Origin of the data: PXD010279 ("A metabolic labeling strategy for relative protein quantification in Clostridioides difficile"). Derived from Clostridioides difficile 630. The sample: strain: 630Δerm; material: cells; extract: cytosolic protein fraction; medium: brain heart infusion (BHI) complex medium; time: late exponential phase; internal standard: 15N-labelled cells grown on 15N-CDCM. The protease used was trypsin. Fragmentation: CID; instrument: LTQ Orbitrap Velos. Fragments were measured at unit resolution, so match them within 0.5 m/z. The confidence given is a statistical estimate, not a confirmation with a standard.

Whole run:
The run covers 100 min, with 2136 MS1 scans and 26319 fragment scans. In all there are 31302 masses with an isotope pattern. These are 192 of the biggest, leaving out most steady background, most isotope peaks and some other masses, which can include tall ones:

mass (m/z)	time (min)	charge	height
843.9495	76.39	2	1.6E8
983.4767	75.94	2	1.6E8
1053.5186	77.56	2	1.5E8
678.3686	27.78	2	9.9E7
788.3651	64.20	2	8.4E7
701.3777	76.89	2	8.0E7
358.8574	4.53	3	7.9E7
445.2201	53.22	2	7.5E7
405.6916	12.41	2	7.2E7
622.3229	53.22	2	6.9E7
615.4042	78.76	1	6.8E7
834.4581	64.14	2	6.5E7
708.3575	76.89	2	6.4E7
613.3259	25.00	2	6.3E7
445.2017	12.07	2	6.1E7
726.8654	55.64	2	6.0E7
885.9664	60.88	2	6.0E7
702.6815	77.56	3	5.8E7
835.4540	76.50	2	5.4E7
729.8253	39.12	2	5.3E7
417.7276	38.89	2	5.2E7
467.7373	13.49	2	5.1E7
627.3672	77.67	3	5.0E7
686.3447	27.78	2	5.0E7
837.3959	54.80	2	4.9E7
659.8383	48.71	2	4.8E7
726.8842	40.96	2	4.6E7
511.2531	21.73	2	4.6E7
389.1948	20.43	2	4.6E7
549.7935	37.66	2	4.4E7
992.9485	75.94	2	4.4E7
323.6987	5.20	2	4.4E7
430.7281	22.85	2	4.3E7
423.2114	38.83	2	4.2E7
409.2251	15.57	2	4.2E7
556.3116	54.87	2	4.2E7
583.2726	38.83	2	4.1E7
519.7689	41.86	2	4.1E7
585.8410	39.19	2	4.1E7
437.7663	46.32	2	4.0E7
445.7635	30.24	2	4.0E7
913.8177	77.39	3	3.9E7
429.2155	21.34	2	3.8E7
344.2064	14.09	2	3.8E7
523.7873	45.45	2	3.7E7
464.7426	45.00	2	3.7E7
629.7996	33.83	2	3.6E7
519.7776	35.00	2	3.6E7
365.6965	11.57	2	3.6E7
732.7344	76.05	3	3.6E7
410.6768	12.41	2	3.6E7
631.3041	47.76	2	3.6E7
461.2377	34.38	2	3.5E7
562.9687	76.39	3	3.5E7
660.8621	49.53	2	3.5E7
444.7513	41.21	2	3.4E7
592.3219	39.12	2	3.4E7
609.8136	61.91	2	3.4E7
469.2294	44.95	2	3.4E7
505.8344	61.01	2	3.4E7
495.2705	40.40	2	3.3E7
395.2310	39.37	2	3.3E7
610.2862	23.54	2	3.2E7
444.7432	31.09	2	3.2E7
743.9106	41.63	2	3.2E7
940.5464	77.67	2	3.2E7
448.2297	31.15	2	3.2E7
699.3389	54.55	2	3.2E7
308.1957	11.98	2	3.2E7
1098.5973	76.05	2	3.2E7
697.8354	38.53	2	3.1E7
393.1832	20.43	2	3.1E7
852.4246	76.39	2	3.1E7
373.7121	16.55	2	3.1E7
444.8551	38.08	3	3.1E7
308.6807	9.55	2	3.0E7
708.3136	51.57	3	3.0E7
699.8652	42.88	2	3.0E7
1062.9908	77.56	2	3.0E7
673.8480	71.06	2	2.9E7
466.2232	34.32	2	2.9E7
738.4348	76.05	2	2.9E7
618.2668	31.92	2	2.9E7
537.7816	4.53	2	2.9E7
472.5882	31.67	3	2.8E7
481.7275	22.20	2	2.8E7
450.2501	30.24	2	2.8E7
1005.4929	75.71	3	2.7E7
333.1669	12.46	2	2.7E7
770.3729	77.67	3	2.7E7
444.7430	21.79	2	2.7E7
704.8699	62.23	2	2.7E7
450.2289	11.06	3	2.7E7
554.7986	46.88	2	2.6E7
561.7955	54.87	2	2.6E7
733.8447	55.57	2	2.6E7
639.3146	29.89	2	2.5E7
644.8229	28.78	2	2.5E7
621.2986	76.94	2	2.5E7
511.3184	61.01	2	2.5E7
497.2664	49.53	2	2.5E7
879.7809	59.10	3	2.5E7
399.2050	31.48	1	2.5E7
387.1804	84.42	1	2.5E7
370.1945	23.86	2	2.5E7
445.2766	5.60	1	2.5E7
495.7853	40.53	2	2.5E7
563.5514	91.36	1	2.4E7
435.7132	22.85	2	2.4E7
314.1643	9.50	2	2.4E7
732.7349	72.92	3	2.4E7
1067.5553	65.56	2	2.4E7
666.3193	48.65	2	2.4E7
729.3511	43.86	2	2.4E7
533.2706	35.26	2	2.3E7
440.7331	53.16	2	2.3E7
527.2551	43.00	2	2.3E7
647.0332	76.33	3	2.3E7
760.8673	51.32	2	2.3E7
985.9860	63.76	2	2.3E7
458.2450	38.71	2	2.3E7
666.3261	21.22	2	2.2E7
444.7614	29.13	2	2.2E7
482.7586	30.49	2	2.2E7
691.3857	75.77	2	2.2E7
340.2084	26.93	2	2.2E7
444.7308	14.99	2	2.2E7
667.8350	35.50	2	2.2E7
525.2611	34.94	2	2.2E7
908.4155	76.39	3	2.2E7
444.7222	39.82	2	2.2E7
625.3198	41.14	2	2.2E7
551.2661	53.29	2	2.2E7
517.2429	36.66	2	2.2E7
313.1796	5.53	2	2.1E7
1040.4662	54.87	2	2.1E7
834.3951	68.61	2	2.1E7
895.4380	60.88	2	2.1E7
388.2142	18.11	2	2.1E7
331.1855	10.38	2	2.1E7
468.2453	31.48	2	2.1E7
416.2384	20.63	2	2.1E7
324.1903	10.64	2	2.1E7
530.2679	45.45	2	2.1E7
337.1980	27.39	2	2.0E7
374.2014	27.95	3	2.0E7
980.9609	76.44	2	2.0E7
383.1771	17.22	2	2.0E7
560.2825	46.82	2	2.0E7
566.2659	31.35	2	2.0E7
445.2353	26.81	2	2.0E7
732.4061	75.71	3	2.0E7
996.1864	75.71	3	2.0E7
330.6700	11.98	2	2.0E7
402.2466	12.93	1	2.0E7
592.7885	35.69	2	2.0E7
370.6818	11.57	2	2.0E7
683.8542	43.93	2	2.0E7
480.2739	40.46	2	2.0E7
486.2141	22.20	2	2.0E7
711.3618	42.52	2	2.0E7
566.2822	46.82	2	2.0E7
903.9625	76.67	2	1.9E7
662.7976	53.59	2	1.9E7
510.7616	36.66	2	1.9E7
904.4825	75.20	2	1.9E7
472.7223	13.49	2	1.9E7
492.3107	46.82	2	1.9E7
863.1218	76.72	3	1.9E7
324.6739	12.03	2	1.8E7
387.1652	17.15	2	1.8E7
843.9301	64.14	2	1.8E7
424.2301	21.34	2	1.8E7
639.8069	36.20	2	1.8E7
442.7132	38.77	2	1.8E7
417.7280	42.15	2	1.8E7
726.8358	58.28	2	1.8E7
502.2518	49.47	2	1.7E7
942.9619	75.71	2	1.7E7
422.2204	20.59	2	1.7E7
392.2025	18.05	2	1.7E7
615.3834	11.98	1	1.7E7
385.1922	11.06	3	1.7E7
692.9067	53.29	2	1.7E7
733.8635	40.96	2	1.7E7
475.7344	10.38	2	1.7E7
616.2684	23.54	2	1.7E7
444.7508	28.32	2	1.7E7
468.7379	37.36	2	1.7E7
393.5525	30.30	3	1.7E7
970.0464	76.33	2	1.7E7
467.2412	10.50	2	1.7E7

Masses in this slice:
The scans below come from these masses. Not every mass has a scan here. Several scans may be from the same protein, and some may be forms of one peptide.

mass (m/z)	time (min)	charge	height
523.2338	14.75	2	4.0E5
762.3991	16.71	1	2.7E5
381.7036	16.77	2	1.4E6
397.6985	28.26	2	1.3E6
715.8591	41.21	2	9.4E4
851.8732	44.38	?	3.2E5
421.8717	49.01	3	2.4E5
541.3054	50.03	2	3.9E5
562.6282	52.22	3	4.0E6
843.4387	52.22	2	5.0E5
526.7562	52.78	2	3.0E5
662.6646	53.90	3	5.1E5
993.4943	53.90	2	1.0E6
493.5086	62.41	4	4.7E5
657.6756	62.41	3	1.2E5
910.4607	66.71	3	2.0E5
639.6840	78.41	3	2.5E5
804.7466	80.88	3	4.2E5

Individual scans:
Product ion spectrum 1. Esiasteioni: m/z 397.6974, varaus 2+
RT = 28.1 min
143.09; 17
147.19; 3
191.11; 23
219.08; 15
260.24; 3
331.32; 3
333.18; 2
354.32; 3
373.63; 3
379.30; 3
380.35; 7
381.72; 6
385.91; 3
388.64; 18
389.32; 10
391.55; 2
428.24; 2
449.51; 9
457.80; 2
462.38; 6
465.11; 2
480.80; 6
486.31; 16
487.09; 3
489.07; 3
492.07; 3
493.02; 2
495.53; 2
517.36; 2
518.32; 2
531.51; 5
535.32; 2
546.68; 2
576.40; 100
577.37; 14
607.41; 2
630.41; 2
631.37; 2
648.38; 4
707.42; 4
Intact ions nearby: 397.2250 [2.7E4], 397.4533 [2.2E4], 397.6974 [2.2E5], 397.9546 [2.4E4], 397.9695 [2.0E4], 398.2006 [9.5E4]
Match: SMNMALK
Assignment confidence: 0.95
Source protein: 3-oxoacyl-[acyl-carrier-protein] synthase 2 (fabF, Q18B43)
Assignments: y1 (147.19); a2 (191.11); b2 (219.08); y2 (260.24); y3 (331.32); b3 (333.18); y6^2+ (354.32); precursor-H2O^2+ (388.64); y4 (462.38); b5-H2O (517.36); b5 (535.32); y5 (576.40); y5 isotope (577.37); b6-H2O (630.41); b6 (648.38); y6 (707.42)

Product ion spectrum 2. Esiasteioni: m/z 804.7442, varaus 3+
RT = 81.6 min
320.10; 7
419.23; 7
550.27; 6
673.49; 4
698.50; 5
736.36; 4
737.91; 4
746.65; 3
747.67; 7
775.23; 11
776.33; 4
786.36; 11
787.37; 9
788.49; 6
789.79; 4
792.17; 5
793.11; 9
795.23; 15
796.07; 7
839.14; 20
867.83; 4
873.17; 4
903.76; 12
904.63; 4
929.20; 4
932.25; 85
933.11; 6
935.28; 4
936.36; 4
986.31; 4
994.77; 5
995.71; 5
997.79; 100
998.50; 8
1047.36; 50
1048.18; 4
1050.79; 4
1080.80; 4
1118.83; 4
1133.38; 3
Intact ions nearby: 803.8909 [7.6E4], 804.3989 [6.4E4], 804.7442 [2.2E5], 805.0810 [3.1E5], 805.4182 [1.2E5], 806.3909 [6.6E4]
Match: DGFVMGEGAGIVILEDLEHALAR
Assignment confidence: 0.90
Source protein: 3-oxoacyl-[acyl-carrier-protein] synthase 2 (fabF, Q18B43)
Assignments: b3 (320.10); b4 (419.23); b7 (736.36); y13^2+ (746.65); y14^2+ or b8-H2O (775.23); y16^2+ (839.14); y17^2+ (903.76); y18^2+ (932.25); y19^2+ (997.79); y20^2+ (1047.36); b12 (1133.38)

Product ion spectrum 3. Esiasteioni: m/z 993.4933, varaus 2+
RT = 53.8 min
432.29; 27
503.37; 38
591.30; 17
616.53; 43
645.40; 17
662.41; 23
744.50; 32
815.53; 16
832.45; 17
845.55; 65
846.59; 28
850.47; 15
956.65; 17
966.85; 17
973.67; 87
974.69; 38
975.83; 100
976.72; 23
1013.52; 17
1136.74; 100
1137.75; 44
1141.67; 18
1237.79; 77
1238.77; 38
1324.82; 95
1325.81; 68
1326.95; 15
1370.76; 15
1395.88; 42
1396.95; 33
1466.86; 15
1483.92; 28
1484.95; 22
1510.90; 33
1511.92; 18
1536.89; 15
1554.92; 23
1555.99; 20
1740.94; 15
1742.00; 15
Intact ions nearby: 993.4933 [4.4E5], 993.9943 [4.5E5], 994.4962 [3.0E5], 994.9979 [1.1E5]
Match: ITNFDASTYQTQIAGEVK
Assignment confidence: 0.99
Source protein: 3-oxoacyl-[acyl-carrier-protein] synthase 2 (fabF, Q18B43)
Assignments: y4 (432.29); y5 (503.37); b5 (591.30); y6 (616.53); b6-NH3 (645.40); b6 (662.41); y7 (744.50); b8-H2O (832.45); y8 (845.55); y8 isotope (846.59); b8 (850.47); y9-NH3 (956.65); y9 (973.67); y9 isotope (974.69); b9 (1013.52); y10 (1136.74); y10 isotope (1137.75); b10 (1141.67); y11 (1237.79); y11 isotope (1238.77); y12 (1324.82); y12 isotope (1325.81); b12 (1370.76); y13 (1395.88); y13 isotope (1396.95); b13-NH3 (1466.86); b13 (1483.92); b13 isotope (1484.95); y14 (1510.90); y14 isotope (1511.92); b14-H2O (1536.89); b14 (1554.92); b14 isotope (1555.99); b16 (1740.94); b16 isotope (1742.00)

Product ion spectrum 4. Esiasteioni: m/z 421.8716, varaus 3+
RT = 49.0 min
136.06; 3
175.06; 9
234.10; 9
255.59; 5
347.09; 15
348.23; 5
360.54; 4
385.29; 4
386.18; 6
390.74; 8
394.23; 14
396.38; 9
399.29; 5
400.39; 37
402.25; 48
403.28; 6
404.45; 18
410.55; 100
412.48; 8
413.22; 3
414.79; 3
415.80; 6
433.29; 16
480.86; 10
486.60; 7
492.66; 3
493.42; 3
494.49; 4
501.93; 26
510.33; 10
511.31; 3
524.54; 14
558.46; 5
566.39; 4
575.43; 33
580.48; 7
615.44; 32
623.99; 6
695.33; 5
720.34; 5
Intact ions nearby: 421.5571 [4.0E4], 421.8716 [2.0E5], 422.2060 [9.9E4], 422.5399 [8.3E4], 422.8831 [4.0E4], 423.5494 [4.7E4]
Match: NFHPEEYISK
Assignment confidence: 0.99
Source protein: 3-oxoacyl-[acyl-carrier-protein] synthase 2 (fabF, Q18B43)
Assignments: immonium Y (136.06); y2 (234.10); y4^2+ (255.59); y3 (347.09); b3 (399.29); y7^2+ (433.29); y8^2+ (501.93); y4 (510.33); y4 isotope (511.31); y9^2+ (575.43)

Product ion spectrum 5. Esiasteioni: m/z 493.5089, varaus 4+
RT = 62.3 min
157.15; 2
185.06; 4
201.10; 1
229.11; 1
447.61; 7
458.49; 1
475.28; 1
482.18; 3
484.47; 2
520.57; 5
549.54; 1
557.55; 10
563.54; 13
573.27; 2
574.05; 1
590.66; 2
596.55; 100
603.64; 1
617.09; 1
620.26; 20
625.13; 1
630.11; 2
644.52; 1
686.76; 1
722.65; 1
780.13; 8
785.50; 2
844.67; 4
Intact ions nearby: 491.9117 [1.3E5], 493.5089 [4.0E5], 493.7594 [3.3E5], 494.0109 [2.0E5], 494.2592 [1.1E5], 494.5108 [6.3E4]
Match: LAVEDANLDLDKVDRER
Assignment confidence: 0.99
Source protein: 3-oxoacyl-[acyl-carrier-protein] synthase 2 (fabF, Q18B43)
Assignments: b2 (185.06); y12^3+ (482.18); y13^3+ (520.57); y14-H2O^3+ (557.55); y14^3+ (563.54); y9^2+ (573.27); y15^3+ (596.55); y16^3+ (620.26); y13^2+ (780.13); y6-NH3 (785.50); y14^2+ (844.67)

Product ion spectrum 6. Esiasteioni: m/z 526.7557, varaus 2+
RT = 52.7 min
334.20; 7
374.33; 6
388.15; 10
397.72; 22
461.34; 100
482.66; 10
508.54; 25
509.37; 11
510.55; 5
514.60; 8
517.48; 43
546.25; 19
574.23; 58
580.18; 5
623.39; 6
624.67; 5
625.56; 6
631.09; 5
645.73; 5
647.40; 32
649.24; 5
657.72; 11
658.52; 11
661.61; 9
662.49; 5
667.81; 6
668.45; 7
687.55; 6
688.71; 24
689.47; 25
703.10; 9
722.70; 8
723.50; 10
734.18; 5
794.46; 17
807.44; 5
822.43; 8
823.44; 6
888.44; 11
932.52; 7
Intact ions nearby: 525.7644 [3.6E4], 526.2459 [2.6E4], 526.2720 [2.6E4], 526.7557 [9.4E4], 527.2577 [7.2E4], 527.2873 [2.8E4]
Match: EEFWSNIK
Assignment confidence: 0.85
Not ruled out: none of these, 0.15
Source protein: 3-oxoacyl-[acyl-carrier-protein] synthase 2 (fabF, Q18B43)
Assignments: y3 (374.33); b3-H2O (388.15); y6^2+ (397.72); y4 (461.34); precursor-H2O^2+ (517.48); b4-H2O (574.23); y5 (647.40); y6 (794.46); b7-H2O (888.44)

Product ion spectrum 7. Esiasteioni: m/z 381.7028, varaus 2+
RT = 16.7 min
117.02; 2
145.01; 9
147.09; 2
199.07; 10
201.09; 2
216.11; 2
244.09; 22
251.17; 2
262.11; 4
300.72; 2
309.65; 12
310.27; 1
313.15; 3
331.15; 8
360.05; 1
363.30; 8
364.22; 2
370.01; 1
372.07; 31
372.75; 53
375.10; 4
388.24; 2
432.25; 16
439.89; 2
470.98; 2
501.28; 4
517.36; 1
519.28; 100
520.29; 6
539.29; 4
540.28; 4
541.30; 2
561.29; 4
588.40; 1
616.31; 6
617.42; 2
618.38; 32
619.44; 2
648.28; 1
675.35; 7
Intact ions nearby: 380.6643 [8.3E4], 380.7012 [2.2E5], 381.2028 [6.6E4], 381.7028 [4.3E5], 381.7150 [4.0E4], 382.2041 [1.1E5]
Match: SGVSGIDK
Assignment confidence: 0.99
Source protein: 3-oxoacyl-[acyl-carrier-protein] synthase 2 (fabF, Q18B43)
Assignments: b2 (145.01); y1 (147.09); a3 (216.11); b3 (244.09); y2 (262.11); y6^2+ (309.65); b4-H2O (313.15); b4 (331.15); precursor-H2O^2+ (372.75); y3 (375.10); y4 (432.25); y5 (519.28); y5 isotope (520.29); b7 (616.31); b7 isotope (617.42); y6 (618.38); y6 isotope (619.44); y7 (675.35)

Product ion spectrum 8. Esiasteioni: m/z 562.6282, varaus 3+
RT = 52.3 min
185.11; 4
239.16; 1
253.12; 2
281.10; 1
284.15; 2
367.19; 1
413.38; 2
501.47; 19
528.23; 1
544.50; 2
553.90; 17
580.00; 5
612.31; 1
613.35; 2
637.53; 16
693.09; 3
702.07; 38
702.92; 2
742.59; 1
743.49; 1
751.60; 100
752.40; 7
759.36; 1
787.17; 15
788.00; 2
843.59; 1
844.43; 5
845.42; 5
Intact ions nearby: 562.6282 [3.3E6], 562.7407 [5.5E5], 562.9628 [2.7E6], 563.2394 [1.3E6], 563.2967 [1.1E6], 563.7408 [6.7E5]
Compared with scan 5, the neutral mass is about 285.14 Da lighter. Recurring here: that scan's b2. Shifted by that mass, divided by the ion's charge: that scan's y13^2+ to 637.53 (y11^2+ here), y14^2+ to 702.07 (y12^2+ here), y15^3+ to 501.47 (y13^3+ here).
Match: LAVEDANLDLDKVDR
Assignment confidence: 0.90
Source protein: 3-oxoacyl-[acyl-carrier-protein] synthase 2 (fabF, Q18B43)
Assignments: b2 (185.11); b4 (413.38); y13^3+ (501.47); y10^2+ (580.00); y11^2+ (637.53); y12-H2O^2+ (693.09); y12^2+ (702.07); y13^2+ (751.60); y14^2+ (787.17)

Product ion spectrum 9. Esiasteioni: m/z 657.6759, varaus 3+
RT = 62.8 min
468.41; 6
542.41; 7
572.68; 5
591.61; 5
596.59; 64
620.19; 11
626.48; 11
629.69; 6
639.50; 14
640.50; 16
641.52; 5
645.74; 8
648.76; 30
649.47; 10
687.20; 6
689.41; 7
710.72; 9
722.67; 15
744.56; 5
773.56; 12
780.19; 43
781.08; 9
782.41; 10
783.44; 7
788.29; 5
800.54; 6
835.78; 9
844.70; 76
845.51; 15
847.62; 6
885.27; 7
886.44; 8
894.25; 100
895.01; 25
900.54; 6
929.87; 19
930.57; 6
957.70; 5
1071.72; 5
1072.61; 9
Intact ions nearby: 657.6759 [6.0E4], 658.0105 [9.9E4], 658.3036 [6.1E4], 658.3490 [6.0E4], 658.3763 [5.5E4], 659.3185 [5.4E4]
The same neutral mass as scan 5, in a different charge state. Shared peaks include scan 5's y13^2+, y14^2+, y15^3+ and y16^3+.
Match: LAVEDANLDLDKVDRER
Assignment confidence: 0.99
Source protein: 3-oxoacyl-[acyl-carrier-protein] synthase 2 (fabF, Q18B43)
Assignments: y15^3+ (596.59); y16^3+ (620.19); b12-H2O^2+ (640.50); b12^2+ (649.47); y11^2+ (687.20); y12^2+ (722.67); y13^2+ (780.19); y14^2+ (844.70); y15^2+ (894.25); y7-NH3 (900.54); y16^2+ (929.87)

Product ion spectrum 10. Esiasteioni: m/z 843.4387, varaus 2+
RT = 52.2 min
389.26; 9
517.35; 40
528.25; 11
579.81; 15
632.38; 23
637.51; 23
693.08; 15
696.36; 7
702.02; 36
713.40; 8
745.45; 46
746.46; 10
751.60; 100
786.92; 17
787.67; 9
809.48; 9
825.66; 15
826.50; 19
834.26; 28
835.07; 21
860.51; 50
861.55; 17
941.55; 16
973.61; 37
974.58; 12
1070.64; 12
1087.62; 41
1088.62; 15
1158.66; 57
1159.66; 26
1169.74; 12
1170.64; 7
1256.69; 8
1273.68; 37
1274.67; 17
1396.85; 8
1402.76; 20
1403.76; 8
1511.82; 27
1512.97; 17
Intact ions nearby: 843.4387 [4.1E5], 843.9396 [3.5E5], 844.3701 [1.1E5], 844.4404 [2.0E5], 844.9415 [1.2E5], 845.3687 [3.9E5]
The same neutral mass as scan 8, in a different charge state and at about the same time. Recurring here: scan 8's y10^2+, y11^2+, y12^2+, y13^2+ and y14^2+.
Match: LAVEDANLDLDKVDR
Assignment confidence: 0.99
Source protein: 3-oxoacyl-[acyl-carrier-protein] synthase 2 (fabF, Q18B43)
Assignments: y3 (389.26); y4 (517.35); b5 (528.25); y10^2+ (579.81); y5 (632.38); y11^2+ (637.51); y12-H2O^2+ (693.08); b7-NH3 (696.36); y12^2+ (702.02); b7 (713.40); y6 (745.45); y6 isotope (746.46); y13^2+ (751.60); y14^2+ (786.92); b8-NH3 (809.48); b8 (826.50); y7 (860.51); y7 isotope (861.55); b9 (941.55); y8 (973.61); y8 isotope (974.58); y9-NH3 (1070.64); y9 (1087.62); y9 isotope (1088.62); y10 (1158.66); y10 isotope (1159.66); b11 (1169.74); b11 isotope (1170.64); y11-NH3 (1256.69); y11 (1273.68); y11 isotope (1274.67); b13 (1396.85); y12 (1402.76); y12 isotope (1403.76); b14 (1511.82); b14 isotope (1512.97)

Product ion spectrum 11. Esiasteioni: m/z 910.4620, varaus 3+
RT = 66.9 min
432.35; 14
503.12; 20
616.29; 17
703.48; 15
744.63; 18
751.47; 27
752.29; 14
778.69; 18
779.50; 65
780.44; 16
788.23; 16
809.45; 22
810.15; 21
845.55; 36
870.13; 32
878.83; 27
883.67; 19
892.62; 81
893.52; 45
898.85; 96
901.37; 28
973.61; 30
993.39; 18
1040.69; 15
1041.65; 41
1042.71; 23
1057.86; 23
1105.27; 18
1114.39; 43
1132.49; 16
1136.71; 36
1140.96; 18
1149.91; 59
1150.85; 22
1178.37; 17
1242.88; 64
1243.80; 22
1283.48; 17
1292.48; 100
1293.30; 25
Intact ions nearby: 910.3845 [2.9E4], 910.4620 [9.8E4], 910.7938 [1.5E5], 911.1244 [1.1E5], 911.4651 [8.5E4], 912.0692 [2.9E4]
Against scan 3, the neutral mass is about 743.39 Da heavier. The peaks in common include that scan's y4, y5, y8, y9 and y10.
Match: SGVSGIDKITNFDASTYQTQIAGEVK
Assignment confidence: 0.99
Source protein: 3-oxoacyl-[acyl-carrier-protein] synthase 2 (fabF, Q18B43)
Assignments: y4 (432.35); y5 (503.12); b7 or y6 (616.29); b14^2+ (703.48); y7 or b8 (744.63); y8 (845.55); b17-H2O^2+ (870.13); b17^2+ (878.83); y9 (973.61); b19^2+ or y18^2+ (993.39); y19^2+ or b20^2+ (1057.86); b21-H2O^2+ (1105.27); b21^2+ (1114.39); y10 (1136.71); b22^2+ (1149.91); b23^2+ (1178.37); b24^2+ (1242.88); b25-H2O^2+ (1283.48); b25^2+ (1292.48)

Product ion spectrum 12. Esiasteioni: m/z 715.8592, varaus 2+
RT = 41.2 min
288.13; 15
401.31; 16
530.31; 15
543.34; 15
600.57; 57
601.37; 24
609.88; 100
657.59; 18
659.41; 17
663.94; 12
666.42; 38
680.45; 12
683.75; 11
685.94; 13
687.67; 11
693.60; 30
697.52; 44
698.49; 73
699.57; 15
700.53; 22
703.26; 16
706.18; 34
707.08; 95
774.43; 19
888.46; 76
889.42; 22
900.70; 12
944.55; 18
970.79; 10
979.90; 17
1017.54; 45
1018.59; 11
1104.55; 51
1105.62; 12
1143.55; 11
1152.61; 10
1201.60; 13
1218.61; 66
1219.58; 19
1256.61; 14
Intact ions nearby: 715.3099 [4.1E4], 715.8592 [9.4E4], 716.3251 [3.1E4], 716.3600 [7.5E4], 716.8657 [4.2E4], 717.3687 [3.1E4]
Match: VLNSENDEEILR
Assignment confidence: 0.99
Source protein: Tellurium resistance protein terD1 (terD1, Q186J1)
Assignments: y2 (288.13); y3 (401.31); y4 (530.31); b5 (543.34); y10^2+ (609.88); y5 (659.41); y11^2+ (666.42); precursor-H2O^2+ (707.08); y6 (774.43); y7 (888.46); y7 isotope (889.42); y8 (1017.54); y8 isotope (1018.59); y9 (1104.55); y9 isotope (1105.62); b10 (1143.55); y10-NH3 (1201.60); y10 (1218.61); y10 isotope (1219.58); b11 (1256.61)

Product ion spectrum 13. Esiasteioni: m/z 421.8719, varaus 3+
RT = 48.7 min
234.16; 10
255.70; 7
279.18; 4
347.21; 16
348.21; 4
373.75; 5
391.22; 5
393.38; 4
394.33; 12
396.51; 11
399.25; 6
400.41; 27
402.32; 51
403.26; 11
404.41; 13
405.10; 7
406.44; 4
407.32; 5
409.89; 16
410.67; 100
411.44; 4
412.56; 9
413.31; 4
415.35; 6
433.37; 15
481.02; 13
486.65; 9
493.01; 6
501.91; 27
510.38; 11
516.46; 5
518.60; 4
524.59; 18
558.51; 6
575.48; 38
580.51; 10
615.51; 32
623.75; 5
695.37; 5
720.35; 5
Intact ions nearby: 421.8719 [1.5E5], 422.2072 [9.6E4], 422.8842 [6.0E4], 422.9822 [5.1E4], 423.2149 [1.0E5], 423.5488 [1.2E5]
The same precursor as scan 4 and at about the same time. Shared peaks include that scan's b3, y2, y3, y4, y4^2+, y7^2+, y8^2+ and y9^2+.
Match: NFHPEEYISK
Assignment confidence: 0.99
Source protein: 3-oxoacyl-[acyl-carrier-protein] synthase 2 (fabF, Q18B43)
Assignments: y2 (234.16); y4^2+ (255.70); y3 (347.21); b3 (399.25); y7^2+ (433.37); y8^2+ (501.91); y4 (510.38); y9^2+ (575.48)

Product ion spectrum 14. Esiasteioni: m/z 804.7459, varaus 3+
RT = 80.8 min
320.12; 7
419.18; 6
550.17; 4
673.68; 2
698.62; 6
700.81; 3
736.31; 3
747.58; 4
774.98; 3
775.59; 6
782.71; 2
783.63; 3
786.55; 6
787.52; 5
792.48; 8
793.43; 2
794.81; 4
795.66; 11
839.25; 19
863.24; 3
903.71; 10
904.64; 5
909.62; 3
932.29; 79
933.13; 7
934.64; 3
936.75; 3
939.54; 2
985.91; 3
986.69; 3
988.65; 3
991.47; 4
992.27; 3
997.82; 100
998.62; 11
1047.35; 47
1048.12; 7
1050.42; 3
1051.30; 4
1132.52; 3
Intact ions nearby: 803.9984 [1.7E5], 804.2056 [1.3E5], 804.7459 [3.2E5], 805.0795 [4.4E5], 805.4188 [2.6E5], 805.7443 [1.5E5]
The same precursor as scan 2. Recurring here: scan 2's b3, b4, b7, y16^2+, y17^2+, y18^2+, y19^2+ and y20^2+.
Match: DGFVMGEGAGIVILEDLEHALAR
Assignment confidence: 0.90
Source protein: 3-oxoacyl-[acyl-carrier-protein] synthase 2 (fabF, Q18B43)
Assignments: b3 (320.12); b4 (419.18); b5 (550.17); b7 (736.31); y14^2+ (774.98); y7-NH3 (792.48); y16^2+ (839.25); y17^2+ (903.71); y18^2+ (932.29); y19^2+ (997.82); y20^2+ (1047.35)

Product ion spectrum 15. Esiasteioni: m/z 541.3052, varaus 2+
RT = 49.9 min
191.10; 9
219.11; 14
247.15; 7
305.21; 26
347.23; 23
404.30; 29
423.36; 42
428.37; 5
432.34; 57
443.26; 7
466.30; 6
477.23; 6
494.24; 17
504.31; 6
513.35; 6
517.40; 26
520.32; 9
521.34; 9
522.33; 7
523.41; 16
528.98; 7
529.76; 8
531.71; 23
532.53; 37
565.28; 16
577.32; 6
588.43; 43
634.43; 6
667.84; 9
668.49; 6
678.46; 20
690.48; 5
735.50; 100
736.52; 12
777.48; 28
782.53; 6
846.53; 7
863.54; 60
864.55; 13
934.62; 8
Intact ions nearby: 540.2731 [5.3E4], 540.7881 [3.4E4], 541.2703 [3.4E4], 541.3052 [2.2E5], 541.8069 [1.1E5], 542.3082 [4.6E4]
Match: FAQFAIVSAK
Assignment confidence: 0.99
Source protein: 3-oxoacyl-[acyl-carrier-protein] synthase 2 (fabF, Q18B43)
Assignments: a2 (191.10); b2 (219.11); y3 (305.21); b3 (347.23); y4 (404.30); y8-H2O^2+ (423.36); y8^2+ (432.34); a4 (466.30); b4-NH3 (477.23); b4 (494.24); y5 (517.40); precursor-H2O^2+ (532.53); b5 (565.28); y6 (588.43); b6 (678.46); y7 (735.50); y7 isotope (736.52); b7 (777.48); y8 (863.54); b8 (864.55); y9 (934.62)

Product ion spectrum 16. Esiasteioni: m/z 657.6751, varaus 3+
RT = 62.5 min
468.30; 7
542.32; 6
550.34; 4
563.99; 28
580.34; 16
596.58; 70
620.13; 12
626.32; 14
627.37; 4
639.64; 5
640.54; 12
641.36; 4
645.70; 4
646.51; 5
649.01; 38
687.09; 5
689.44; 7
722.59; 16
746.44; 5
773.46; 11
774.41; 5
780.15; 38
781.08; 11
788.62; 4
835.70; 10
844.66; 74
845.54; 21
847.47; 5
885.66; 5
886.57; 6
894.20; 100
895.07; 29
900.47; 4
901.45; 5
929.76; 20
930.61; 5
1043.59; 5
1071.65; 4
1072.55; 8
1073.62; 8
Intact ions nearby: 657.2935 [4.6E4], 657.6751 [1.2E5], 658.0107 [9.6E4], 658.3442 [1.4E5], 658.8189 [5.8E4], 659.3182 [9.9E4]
The same precursor as scan 9 and at about the same time. Recurring here: that scan's y11^2+, y12^2+, y13^2+, y14^2+, y15^2+, y15^3+, y16^2+ and y16^3+.
Match: LAVEDANLDLDKVDRER
Assignment confidence: 0.90
Source protein: 3-oxoacyl-[acyl-carrier-protein] synthase 2 (fabF, Q18B43)
Assignments: y15^3+ (596.58); y16^3+ (620.13); b12-H2O^2+ (640.54); b12^2+ (649.01); y11^2+ (687.09); y12^2+ (722.59); y13^2+ (780.15); y14-H2O^2+ (835.70); y14^2+ (844.66); y15^2+ (894.20); y7-NH3 (900.47); y16^2+ (929.76)

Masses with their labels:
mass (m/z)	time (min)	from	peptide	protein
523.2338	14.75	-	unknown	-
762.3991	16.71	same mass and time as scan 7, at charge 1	SGVSGIDK	fabF
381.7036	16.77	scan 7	SGVSGIDK	fabF
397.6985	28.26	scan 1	SMNMALK	fabF
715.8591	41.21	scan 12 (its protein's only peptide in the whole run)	VLNSENDEEILR	terD1 (rests on one peptide)
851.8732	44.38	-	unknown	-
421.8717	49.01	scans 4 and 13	NFHPEEYISK	fabF
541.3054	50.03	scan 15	FAQFAIVSAK	fabF
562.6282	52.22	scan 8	LAVEDANLDLDKVDR	fabF
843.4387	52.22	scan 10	LAVEDANLDLDKVDR	fabF
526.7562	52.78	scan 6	EEFWSNIK	fabF
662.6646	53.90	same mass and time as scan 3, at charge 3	ITNFDASTYQTQIAGEVK	fabF
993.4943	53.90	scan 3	ITNFDASTYQTQIAGEVK	fabF
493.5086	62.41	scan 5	LAVEDANLDLDKVDRER	fabF
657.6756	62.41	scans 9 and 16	LAVEDANLDLDKVDRER	fabF
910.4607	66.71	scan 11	SGVSGIDKITNFDASTYQTQIAGEVK	fabF
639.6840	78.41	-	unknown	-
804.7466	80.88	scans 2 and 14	DGFVMGEGAGIVILEDLEHALAR	fabF

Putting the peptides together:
- Scans 1, 2, 3, 4, 5, 6, 7, 8, 9, 10, 11, 13, 14, 15 and 16: 10 peptides of 3-oxoacyl-[acyl-carrier-protein] synthase 2 (fabF, Q18B43). These scans cover residues 21-64, 73-99, 227-249 and 282-288 of its 412 residues.